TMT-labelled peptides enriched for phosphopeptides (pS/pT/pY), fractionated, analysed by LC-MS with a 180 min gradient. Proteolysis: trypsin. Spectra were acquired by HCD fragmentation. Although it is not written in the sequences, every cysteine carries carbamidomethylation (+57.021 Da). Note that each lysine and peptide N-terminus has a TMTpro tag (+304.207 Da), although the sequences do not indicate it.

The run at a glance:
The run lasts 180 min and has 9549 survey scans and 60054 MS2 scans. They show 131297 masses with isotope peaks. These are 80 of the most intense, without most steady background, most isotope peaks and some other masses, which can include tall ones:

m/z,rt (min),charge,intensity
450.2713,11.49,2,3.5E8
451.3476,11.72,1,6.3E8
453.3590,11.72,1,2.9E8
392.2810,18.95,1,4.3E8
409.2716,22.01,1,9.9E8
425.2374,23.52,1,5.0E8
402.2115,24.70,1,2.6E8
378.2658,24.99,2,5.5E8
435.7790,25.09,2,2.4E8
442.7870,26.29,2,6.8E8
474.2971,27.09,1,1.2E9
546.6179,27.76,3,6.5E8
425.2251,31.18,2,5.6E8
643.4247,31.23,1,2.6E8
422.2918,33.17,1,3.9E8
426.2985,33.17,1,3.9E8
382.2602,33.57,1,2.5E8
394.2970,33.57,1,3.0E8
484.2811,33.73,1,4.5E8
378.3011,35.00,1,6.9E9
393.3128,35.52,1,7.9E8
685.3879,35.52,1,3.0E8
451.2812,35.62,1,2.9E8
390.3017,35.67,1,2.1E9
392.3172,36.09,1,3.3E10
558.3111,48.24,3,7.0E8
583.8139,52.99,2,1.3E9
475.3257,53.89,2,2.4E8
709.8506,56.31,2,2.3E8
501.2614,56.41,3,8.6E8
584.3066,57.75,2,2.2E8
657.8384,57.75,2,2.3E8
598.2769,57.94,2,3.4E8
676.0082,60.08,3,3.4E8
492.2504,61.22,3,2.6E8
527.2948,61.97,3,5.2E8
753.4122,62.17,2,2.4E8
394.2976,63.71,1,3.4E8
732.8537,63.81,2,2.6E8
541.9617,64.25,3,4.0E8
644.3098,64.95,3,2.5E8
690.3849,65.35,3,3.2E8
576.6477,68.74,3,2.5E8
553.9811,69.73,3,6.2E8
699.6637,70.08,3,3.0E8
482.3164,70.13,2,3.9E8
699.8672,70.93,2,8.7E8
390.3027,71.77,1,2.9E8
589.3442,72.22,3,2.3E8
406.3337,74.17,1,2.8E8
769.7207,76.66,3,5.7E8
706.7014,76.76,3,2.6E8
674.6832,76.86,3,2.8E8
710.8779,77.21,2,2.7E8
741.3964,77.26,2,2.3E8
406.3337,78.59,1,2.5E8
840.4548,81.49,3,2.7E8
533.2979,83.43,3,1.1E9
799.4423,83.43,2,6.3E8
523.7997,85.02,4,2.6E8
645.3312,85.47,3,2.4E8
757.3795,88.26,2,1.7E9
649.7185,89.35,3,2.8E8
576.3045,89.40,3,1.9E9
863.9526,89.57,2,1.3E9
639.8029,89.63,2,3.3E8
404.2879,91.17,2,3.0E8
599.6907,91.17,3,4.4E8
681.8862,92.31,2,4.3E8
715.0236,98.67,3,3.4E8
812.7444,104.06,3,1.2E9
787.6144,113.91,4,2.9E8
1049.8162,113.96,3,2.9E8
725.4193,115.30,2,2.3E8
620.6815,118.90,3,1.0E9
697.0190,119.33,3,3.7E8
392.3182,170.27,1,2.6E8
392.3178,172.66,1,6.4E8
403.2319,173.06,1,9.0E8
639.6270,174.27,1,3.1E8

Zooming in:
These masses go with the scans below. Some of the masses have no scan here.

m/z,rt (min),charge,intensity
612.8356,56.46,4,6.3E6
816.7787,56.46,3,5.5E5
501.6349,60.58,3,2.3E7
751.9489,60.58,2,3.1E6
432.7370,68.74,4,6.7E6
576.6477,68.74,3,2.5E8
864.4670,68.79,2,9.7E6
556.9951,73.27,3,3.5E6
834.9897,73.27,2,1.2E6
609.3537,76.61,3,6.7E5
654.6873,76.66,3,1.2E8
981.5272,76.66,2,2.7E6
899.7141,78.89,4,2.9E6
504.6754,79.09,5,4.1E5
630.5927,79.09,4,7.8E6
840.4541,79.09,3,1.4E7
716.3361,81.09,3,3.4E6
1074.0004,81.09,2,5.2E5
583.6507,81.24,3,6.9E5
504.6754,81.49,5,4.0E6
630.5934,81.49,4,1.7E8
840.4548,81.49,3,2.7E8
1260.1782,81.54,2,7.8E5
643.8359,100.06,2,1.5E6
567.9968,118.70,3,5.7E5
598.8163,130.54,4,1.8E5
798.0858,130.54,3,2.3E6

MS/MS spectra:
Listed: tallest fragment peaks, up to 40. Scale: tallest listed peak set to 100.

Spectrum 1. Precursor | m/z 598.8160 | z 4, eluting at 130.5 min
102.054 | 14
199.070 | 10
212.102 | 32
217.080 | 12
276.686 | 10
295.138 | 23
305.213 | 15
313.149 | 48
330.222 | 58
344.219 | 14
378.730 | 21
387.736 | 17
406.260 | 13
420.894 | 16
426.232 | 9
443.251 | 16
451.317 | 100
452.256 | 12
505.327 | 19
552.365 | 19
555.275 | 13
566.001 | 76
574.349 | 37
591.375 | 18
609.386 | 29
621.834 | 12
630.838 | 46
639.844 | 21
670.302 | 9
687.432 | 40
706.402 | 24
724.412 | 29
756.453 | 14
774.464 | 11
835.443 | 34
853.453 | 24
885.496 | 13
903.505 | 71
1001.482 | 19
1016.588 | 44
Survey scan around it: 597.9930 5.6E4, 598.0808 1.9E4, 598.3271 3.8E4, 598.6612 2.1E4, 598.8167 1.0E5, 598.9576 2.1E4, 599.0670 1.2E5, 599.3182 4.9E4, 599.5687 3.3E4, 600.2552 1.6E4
Ion assignments: 451.317 = y1 +K, 552.365 = y2 +T, 276.686 = y2^2+, 609.386 = y3 +G, 724.412 = y4 +D, 853.453 = y5 +E, 639.844 = y9^2+, 406.260 = b1 +T, 505.327 = b2 +V, 1001.482 = b6, 591.375 = y3-H2O, 706.402 = y4-H2O, 835.443 = y5-H2O, 630.838 = y9-H2O^2+, 574.349 = b3-H3PO4, 687.432 = b4-H3PO4, 774.464 = b5-H3PO4, 903.505 = b6-H3PO4, 1016.588 = b7-H3PO4, 199.070 = internal-SE-H2O, 212.102 = internal-PN, 217.080 = internal-SE, 295.138 = internal-PNT-H2O, 313.149 = internal-PNT, 426.232 = internal-IPNT, 555.275 = internal-PNTLE, 670.302 = internal-PNTLED, 102.054 = immonium E, 305.213 = cleaved tag
Candidates, best first:
  TVS[+79.9663]ISEIPNTLEDGTK (very high)

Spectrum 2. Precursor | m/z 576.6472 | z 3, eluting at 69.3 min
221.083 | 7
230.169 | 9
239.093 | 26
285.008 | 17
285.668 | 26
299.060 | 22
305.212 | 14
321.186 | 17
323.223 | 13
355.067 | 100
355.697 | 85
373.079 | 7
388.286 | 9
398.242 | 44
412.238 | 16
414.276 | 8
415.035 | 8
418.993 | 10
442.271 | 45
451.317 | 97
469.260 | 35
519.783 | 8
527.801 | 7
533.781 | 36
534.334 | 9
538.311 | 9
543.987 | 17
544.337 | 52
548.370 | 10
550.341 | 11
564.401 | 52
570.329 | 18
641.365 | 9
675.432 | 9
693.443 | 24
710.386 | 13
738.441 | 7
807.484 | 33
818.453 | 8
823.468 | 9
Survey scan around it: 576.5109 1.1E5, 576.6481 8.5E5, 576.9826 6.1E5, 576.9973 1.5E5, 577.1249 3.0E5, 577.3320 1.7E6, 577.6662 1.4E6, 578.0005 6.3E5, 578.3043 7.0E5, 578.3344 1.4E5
Ion assignments: 451.317 = y1 +K, 564.401 = y2 +L, 693.443 = y3 +E, 807.484 = y4 +N, 442.271 = b1 +H, 570.329 = b2 +Q, 285.668 = b2^2+, 641.365 = b3 +A, 321.186 = b3^2+, 675.432 = y3-H2O, 710.386 = b4-H3PO4, 355.697 = b4-H3PO4^2+, 823.468 = b5-H3PO4, 412.238 = b5-H3PO4^2+, 469.260 = b6-H3PO4^2+, 533.781 = b7-H3PO4^2+, 414.276 = a1, 543.987 = p-H3PO4^3+, 305.212 = cleaved tag
Candidates, best first:
  HQAS[+79.9663]INELK (very high)

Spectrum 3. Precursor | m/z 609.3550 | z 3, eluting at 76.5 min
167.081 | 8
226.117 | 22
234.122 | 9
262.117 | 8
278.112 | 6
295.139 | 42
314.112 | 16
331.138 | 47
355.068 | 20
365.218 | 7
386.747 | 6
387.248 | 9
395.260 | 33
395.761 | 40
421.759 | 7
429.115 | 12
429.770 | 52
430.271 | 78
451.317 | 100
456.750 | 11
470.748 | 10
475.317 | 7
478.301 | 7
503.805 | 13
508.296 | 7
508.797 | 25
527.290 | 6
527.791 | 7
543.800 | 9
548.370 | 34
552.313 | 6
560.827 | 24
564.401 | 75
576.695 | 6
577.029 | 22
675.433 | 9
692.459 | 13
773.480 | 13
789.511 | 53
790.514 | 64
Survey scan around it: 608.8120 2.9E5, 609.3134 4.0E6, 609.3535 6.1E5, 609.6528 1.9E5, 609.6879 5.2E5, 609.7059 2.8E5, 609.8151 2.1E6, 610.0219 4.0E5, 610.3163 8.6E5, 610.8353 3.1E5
Ion assignments: 451.317 = y1 +K, 548.370 = y2 +P, 773.480 = y4 +PQ, 387.248 = y4^2+, 470.748 = b5^2+, 527.290 = b6^2+ +L, 365.218 = b4-H3PO4^2+, 421.759 = b5-H3PO4^2+, 478.301 = b6-H3PO4^2+, 576.695 = p-H3PO4^3+, 527.791 = b6^2+ 13C
Candidates, best first:
  RQS[+79.9663]AILPQPK (moderate)

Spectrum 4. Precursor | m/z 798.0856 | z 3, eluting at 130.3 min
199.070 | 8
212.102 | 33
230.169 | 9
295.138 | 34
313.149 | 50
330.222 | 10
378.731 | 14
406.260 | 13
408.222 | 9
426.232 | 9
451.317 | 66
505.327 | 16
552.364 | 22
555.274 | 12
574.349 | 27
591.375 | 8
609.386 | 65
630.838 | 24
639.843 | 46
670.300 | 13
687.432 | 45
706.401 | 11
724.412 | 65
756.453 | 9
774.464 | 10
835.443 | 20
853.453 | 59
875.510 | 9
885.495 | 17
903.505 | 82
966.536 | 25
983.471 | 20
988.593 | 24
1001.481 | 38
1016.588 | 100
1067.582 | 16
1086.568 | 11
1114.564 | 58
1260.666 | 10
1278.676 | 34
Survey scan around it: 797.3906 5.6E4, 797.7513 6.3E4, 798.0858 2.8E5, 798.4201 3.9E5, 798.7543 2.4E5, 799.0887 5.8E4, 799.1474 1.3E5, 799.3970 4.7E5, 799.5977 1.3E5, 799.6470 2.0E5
Same neutral mass as scan 1, in a different charge state and at about the same time. Recurring here: scan 1's b2, b6, y1, y2, y3, y4, y5 and y9^2+.
Ion assignments: 451.317 = y1 +K, 552.364 = y2 +T, 609.386 = y3 +G, 724.412 = y4 +D, 853.453 = y5 +E, 966.536 = y6 +L, 1067.582 = y7 +T, 1278.676 = y9 +PN, 639.843 = y9^2+, 406.260 = b1 +T, 505.327 = b2 +V, 1001.481 = b6, 1114.564 = b7 +I, 591.375 = y3-H2O, 706.401 = y4-H2O, 835.443 = y5-H2O, 1260.666 = y9-H2O, 630.838 = y9-H2O^2+, 574.349 = b3-H3PO4, 687.432 = b4-H3PO4, 774.464 = b5-H3PO4, 903.505 = b6-H3PO4, 983.471 = b6-H2O, 1016.588 = b7-H3PO4, 1086.568 = a7, 212.102 = internal-PN, 295.138 = internal-PNT-H2O, 313.149 = internal-PNT, 426.232 = internal-IPNT, 555.274 = internal-PNTLE, 670.300 = internal-PNTLED
Candidates, best first:
  TVS[+79.9663]ISEIPNTLEDGTK (very high)

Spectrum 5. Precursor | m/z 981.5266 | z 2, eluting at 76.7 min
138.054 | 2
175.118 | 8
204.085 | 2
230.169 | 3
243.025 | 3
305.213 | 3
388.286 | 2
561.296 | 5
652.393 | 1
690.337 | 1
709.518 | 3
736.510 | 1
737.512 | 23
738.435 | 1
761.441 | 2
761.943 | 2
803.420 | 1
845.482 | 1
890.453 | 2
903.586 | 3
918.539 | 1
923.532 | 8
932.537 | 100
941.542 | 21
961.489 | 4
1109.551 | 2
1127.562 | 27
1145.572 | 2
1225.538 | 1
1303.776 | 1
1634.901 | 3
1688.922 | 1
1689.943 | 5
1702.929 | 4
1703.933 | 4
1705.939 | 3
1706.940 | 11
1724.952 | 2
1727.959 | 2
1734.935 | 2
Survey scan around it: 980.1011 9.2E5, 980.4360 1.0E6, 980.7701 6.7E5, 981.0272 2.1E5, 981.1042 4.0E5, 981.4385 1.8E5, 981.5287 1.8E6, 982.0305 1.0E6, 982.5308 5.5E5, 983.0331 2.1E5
Ion assignments: 175.118 = y1 +R, 561.296 = y5, 690.337 = y6 +E, 803.420 = y7 +L, 890.453 = y8 +S, 961.489 = y9 +A, 1225.538 = y11 +PS[+79.9663], 737.512 = b1 +K, 1127.562 = y11-H3PO4, 903.586 = b3-H3PO4, 1303.776 = b7-H3PO4, 652.393 = b7-H3PO4^2+, 738.435 = b9-H3PO4^2+, 1689.943 = b11-H3PO4, 845.482 = b11-H3PO4^2+, 709.518 = a1, 932.537 = p-H3PO4^2+, 305.213 = cleaved tag
Candidates, best first:
  KPS[+79.9663]ASLEATVDR (very high)

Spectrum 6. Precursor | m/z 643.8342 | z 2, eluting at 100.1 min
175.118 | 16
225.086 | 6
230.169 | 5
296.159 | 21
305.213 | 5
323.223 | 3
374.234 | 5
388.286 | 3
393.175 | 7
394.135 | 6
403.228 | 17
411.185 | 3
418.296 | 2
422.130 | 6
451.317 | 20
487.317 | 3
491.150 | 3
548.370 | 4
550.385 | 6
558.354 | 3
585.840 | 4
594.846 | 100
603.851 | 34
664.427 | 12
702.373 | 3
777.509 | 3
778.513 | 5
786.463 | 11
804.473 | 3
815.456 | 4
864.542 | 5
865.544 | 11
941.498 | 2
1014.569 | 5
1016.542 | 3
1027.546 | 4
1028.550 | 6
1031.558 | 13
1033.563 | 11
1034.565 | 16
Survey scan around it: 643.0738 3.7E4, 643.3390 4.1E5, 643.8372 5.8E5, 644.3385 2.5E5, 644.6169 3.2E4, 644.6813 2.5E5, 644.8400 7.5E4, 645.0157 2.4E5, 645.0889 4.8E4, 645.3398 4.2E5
Ion assignments: 175.118 = y1 +R, 403.228 = y3 +ID, 702.373 = y6 +ALD, 815.456 = y7 +L, 487.317 = b2-H3PO4, 558.354 = b3-H3PO4, 786.463 = b5-H3PO4, 1014.569 = b7-H3PO4, 594.846 = p-H3PO4^2+, 305.213 = cleaved tag
Candidates, best first:
  S[+79.9663]LALDIDR (very high)

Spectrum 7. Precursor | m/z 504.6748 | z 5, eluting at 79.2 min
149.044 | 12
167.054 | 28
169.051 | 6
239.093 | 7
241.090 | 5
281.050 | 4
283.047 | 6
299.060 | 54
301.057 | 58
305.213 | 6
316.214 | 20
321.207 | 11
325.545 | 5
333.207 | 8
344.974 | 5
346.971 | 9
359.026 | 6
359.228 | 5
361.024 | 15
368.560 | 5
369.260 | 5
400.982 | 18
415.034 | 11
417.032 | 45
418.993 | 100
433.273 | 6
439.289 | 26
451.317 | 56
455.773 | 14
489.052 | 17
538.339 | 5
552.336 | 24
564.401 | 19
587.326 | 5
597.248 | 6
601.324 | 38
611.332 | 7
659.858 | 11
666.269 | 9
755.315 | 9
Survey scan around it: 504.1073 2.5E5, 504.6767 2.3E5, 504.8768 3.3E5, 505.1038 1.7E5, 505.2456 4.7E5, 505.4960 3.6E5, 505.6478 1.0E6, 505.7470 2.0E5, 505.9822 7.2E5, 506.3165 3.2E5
Ion assignments: 451.317 = y1 +K, 564.401 = y2 +L, 611.332 = y9^2+, 659.858 = y10^2+ +P, 369.260 = b1^2+ +K, 601.324 = b5^2+, 439.289 = b3-H3PO4^2+, 552.336 = b5-H3PO4^2+, 597.248 = internal-PPDSAE, 305.213 = cleaved tag
Candidates, best first:
  KAS[+79.9663]PEPPDSAESALK (high)

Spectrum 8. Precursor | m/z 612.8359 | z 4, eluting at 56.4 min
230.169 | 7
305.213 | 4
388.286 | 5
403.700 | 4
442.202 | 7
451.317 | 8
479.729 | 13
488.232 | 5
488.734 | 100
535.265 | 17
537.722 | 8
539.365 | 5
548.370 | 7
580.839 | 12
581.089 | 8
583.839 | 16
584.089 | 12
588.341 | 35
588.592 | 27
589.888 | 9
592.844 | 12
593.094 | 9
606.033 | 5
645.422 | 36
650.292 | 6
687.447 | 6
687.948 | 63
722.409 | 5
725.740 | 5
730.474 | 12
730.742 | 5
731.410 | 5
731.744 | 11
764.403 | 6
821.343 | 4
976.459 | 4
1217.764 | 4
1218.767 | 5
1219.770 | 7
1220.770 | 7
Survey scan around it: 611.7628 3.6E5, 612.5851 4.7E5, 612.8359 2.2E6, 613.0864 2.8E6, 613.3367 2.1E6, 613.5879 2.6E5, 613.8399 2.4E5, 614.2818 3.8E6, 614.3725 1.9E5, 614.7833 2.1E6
Ion assignments: 451.317 = y1 +K, 548.370 = y2 +P, 645.422 = y3 +P, 539.365 = y4^2+ +K, 589.888 = y5^2+ +T, 687.948 = y7^2+ +PV, 535.265 = b2 +DD, 650.292 = b3 +D, 403.700 = b4^2+ +R, 537.722 = b6^2+ +ST[+79.9663], 976.459 = b6-H3PO4, 488.734 = b6-H3PO4^2+, 588.341 = p-H3PO4^4+, 730.474 = internal-PVTK, 305.213 = cleaved tag, 588.592 = p-H3PO4^4+ 13C
Candidates, best first:
  DDDRST[+79.9663]PVTKPPK (high)
  DDDRS[+79.9663]TPVTKPPK (very low)
Same sequence; the site is what is uncertain.

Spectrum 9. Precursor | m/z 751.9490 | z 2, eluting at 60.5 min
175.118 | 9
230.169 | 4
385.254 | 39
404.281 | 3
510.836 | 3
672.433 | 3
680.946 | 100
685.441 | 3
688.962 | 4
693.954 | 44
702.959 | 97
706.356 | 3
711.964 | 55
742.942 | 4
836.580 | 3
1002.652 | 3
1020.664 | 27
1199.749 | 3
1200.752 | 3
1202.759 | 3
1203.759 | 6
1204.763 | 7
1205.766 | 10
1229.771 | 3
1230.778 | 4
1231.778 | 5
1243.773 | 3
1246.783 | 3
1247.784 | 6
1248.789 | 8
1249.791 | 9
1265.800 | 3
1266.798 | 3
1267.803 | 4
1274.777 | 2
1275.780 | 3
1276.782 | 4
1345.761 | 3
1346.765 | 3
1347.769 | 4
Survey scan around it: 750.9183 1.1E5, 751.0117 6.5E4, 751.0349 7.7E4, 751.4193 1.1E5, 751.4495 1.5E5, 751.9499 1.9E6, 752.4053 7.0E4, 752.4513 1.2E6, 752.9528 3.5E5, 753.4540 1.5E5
Ion assignments: 175.118 = y1 +R, 385.254 = y3 +PL, 404.281 = b1 +V, 836.580 = b2 +K, 1020.664 = b4-H3PO4, 510.836 = b4-H3PO4^2+, 702.959 = p-H3PO4^2+, 742.942 = p-H2O^2+
Candidates, best first:
  VKTT[+79.9663]PLR (high)
  VKT[+79.9663]TPLR (very low)
Same sequence; the site is what is uncertain.

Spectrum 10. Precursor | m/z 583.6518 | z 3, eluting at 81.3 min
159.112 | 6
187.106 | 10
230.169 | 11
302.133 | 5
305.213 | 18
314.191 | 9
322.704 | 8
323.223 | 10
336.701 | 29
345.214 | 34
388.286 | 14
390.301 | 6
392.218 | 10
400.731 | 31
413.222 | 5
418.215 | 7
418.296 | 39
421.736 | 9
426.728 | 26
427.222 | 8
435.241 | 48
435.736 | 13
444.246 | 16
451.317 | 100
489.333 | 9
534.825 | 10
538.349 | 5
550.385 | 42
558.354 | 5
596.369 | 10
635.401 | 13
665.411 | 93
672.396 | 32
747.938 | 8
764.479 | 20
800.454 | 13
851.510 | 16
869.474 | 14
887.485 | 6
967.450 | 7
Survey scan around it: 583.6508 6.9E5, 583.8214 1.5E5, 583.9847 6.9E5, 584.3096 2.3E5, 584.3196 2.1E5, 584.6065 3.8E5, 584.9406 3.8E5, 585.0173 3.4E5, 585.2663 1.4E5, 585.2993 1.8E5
Ion assignments: 451.317 = y1 +K, 550.385 = y2 +V, 665.411 = y3 +D, 764.479 = y4 +V, 851.510 = y5 +S, 418.296 = b1 +I, 489.333 = b2 +A, 558.354 = b3-H3PO4, 672.396 = b4-H3PO4, 800.454 = b5-H3PO4, 887.485 = b6-H3PO4, 967.450 = b6-H2O, 390.301 = a1, 159.112 = internal-SV-CO, 187.106 = internal-SV, 302.133 = internal-SVD, 305.213 = cleaved tag
Candidates, best first:
  IAS[+79.9663]NQSVDVK (very high)

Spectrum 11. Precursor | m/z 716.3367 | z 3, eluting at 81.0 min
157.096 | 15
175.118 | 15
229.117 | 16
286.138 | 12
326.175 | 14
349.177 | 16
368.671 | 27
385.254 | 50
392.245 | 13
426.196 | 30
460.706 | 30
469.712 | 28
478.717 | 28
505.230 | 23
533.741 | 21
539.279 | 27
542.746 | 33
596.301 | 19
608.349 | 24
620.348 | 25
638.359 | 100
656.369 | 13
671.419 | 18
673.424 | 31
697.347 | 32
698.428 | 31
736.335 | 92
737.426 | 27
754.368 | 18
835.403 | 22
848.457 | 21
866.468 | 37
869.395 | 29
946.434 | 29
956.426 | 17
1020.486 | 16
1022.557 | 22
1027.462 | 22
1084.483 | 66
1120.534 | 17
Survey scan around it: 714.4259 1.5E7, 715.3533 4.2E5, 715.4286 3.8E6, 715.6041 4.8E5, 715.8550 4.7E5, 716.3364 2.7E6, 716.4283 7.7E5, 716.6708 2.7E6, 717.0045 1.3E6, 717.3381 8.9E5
Ion assignments: 175.118 = y1 +R, 385.254 = y3 +PL, 736.335 = y6 +PSS[+79.9663], 368.671 = y6^2+, 835.403 = y7 +V, 1120.534 = y10 +GVE, 392.245 = b1 +S, 539.279 = b2 +M[+15.9949], 596.301 = b3 +G, 697.347 = b4 +T, 754.368 = b5 +G, 869.395 = b6 +D, 956.426 = b7 +S, 1027.462 = b8 +A, 1084.483 = b9 +G, 638.359 = y6-H3PO4, 737.426 = y7-H3PO4, 866.468 = y8-H3PO4, 946.434 = y8-H2O, 1022.557 = y10-H3PO4, 1020.486 = b9-CH4SO, 157.096 = internal-GV, 229.117 = internal-VE, 286.138 = internal-GVE
Candidates, best first:
  SM[+15.9949]GTGDSAGVEVPSS[+79.9663]PLR (high)
  SM[+15.9949]GTGDSAGVEVPS[+79.9663]SPLR (very low)
Same sequence; the site is what is uncertain.

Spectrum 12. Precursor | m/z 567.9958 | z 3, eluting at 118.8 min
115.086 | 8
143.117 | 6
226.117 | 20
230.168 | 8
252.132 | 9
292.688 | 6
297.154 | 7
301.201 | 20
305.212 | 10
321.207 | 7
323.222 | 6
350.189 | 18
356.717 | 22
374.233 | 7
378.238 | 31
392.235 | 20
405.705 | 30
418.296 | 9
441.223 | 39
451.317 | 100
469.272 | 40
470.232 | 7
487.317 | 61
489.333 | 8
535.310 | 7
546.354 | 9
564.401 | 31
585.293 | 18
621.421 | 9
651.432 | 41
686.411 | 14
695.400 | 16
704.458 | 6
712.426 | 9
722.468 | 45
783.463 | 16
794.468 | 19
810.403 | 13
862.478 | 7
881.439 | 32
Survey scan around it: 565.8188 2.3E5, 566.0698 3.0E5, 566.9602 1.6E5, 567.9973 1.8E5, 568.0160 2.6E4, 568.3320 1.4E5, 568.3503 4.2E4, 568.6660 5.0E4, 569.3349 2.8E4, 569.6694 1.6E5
Ion assignments: 451.317 = y1 +K, 564.401 = y2 +L, 651.432 = y3 +S, 722.468 = y4 +A, 585.293 = b2 +S[+79.9663]I, 810.403 = b4 +PQ, 881.439 = b5 +A, 704.458 = y4-H2O, 487.317 = b2-H3PO4, 712.426 = b4-H3PO4, 783.463 = b5-H3PO4, 226.117 = internal-PQ, 297.154 = internal-PQA, 305.212 = cleaved tag
Candidates, best first:
  S[+79.9663]IPQAVASLK (very high)

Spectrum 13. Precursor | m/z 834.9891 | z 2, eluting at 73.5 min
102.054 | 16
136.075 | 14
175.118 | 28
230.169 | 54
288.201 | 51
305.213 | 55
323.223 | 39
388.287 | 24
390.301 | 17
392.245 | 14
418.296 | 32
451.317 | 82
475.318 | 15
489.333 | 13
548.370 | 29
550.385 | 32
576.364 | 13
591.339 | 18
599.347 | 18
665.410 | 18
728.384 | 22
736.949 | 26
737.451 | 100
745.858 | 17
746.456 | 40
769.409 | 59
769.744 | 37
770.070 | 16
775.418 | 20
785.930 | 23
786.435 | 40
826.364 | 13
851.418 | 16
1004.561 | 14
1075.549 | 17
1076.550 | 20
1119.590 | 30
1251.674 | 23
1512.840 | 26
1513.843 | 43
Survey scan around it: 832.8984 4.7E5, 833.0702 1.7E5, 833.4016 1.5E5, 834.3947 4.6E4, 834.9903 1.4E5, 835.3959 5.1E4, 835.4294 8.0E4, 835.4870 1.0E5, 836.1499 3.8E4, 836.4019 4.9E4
Relative to scan 10, this peptide measures about 79.97 Da lighter. The peaks in common include scan 10's b1, b2, y1, y2 and y3.
Ion assignments: 451.317 = y1 +K, 550.385 = y2 +V, 665.410 = y3 +D, 1251.674 = y9, 418.296 = b1 +I, 489.333 = b2 +A, 576.364 = b3 +S, 1004.561 = b7, 1119.590 = b8 +D, 390.301 = a1, 548.370 = a3, 305.213 = cleaved tag
Candidates, best first:
  IASNQSVDVK (very high)

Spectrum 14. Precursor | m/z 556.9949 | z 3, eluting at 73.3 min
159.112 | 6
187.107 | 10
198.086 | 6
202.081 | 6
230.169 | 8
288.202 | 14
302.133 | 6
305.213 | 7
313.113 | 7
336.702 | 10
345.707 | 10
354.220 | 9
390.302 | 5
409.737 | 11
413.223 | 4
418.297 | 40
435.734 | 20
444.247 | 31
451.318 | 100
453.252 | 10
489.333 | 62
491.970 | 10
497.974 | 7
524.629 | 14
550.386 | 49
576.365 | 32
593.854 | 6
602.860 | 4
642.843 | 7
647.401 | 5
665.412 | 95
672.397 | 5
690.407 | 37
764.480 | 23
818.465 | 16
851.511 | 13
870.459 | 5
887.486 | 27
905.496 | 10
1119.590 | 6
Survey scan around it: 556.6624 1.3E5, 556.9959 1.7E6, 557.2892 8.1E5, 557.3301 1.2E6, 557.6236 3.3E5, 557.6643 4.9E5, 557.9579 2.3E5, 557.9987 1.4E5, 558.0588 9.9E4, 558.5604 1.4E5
The same neutral mass as scan 13, in a different charge state and at about the same time. Shared peaks include scan 13's b1, b2, b3, b8, y1, y2 and y3.
Ion assignments: 451.318 = y1 +K, 550.386 = y2 +V, 665.412 = y3 +D, 764.480 = y4 +V, 851.511 = y5 +S, 418.297 = b1 +I, 489.333 = b2 +A, 576.365 = b3 +S, 690.407 = b4 +N, 818.465 = b5 +Q, 905.496 = b6 +S, 1119.590 = b8 +VD, 647.401 = y3-H2O, 672.397 = b4-H2O, 887.486 = b6-H2O, 390.302 = a1, 159.112 = internal-SV-CO, 187.107 = internal-SV, 202.081 = internal-SN, 302.133 = internal-SVD, 305.213 = cleaved tag
Candidates, best first:
  IASNQSVDVK (very high)

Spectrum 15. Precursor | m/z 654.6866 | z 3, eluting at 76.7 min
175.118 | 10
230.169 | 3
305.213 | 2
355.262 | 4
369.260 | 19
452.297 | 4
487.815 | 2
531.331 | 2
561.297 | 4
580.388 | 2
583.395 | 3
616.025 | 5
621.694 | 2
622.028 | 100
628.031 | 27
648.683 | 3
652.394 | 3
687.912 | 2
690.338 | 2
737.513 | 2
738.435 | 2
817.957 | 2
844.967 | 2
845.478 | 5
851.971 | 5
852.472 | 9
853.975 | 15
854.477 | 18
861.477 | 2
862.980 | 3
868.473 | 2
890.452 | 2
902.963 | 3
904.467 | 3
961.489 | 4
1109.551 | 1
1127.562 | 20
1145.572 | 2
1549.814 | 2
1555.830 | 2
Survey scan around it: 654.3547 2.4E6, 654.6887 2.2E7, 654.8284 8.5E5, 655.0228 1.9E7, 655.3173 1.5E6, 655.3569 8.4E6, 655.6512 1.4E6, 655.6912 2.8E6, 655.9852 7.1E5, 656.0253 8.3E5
The same neutral mass as scan 5, in a different charge state and at about the same time. Shared peaks include scan 5's b1, y1, y5, y6, y8 and y9.
Ion assignments: 175.118 = y1 +R, 561.297 = y5, 690.338 = y6 +E, 890.452 = y8 +SL, 961.489 = y9 +A, 737.513 = b1 +K, 369.260 = b1^2+, 1127.562 = y11-H3PO4, 452.297 = b3-H3PO4^2+, 487.815 = b4-H3PO4^2+, 531.331 = b5-H3PO4^2+, 652.394 = b7-H3PO4^2+, 687.912 = b8-H3PO4^2+, 1555.830 = b9-H2O, 738.435 = b9-H3PO4^2+, 845.478 = b11-H3PO4^2+, 622.028 = p-H3PO4^3+, 648.683 = p-H2O^3+, 305.213 = cleaved tag
Candidates, best first:
  KPS[+79.9663]ASLEATVDR (very high)

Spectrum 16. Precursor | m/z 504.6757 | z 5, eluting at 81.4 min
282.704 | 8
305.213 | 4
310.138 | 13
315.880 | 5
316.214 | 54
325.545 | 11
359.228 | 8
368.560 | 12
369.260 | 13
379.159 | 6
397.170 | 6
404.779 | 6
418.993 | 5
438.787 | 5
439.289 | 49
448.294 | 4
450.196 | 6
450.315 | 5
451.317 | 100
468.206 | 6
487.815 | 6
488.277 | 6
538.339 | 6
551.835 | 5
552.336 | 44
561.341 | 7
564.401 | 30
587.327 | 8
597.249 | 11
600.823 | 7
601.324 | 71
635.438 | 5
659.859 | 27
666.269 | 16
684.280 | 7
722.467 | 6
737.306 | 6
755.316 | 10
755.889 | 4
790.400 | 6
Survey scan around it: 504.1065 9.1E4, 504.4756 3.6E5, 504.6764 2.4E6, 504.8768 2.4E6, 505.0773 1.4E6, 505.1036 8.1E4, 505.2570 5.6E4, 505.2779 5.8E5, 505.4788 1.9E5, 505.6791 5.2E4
Same precursor as scan 7, but 2 min later. Recurring here: that scan's b1^2+, b5^2+, y1, y2 and y10^2+.
Ion assignments: 451.317 = y1 +K, 564.401 = y2 +L, 282.704 = y2^2+, 635.438 = y3 +A, 722.467 = y4 +S, 659.859 = y10^2+, 369.260 = b1^2+ +K, 404.779 = b2^2+ +A, 488.277 = b3^2+ +S[+79.9663], 601.324 = b5^2+ +PE, 755.889 = b8^2+ +PPD, 439.289 = b3-H3PO4^2+, 487.815 = b4-H3PO4^2+, 552.336 = b5-H3PO4^2+, 790.400 = b9-H2O^2+, 310.138 = internal-PPD, 397.170 = internal-PPDS, 468.206 = internal-PPDSA, 597.249 = internal-PPDSAE, 305.213 = cleaved tag
Candidates, best first:
  KAS[+79.9663]PEPPDSAESALK (very high)

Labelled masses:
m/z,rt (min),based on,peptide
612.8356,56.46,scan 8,DDDRST[+79.9663]PVTKPPK (site uncertain)
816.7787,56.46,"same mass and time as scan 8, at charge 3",DDDRST[+79.9663]PVTKPPK (site uncertain)
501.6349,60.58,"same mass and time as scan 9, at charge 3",VKTT[+79.9663]PLR (site uncertain)
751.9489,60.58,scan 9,VKTT[+79.9663]PLR (site uncertain)
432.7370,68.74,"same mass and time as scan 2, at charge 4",HQAS[+79.9663]INELK
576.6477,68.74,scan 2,HQAS[+79.9663]INELK
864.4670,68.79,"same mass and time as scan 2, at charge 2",HQAS[+79.9663]INELK
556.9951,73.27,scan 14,IASNQSVDVK
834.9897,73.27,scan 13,IASNQSVDVK
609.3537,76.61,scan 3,RQS[+79.9663]AILPQPK (uncertain)
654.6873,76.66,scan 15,KPS[+79.9663]ASLEATVDR
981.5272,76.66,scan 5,KPS[+79.9663]ASLEATVDR
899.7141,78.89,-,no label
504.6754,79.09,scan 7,KAS[+79.9663]PEPPDSAESALK
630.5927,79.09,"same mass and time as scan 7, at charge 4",KAS[+79.9663]PEPPDSAESALK
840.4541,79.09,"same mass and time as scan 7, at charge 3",KAS[+79.9663]PEPPDSAESALK
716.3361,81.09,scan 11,SM[+15.9949]GTGDSAGVEVPSS[+79.9663]PLR (site uncertain)
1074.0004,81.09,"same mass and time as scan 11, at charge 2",SM[+15.9949]GTGDSAGVEVPSS[+79.9663]PLR (site uncertain)
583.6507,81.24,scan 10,IAS[+79.9663]NQSVDVK
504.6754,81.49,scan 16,KAS[+79.9663]PEPPDSAESALK
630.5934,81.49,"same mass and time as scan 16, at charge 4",KAS[+79.9663]PEPPDSAESALK
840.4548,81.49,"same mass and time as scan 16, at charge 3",KAS[+79.9663]PEPPDSAESALK
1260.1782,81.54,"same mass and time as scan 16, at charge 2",KAS[+79.9663]PEPPDSAESALK
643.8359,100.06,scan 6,S[+79.9663]LALDIDR
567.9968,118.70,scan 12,S[+79.9663]IPQAVASLK
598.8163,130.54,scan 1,TVS[+79.9663]ISEIPNTLEDGTK
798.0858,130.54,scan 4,TVS[+79.9663]ISEIPNTLEDGTK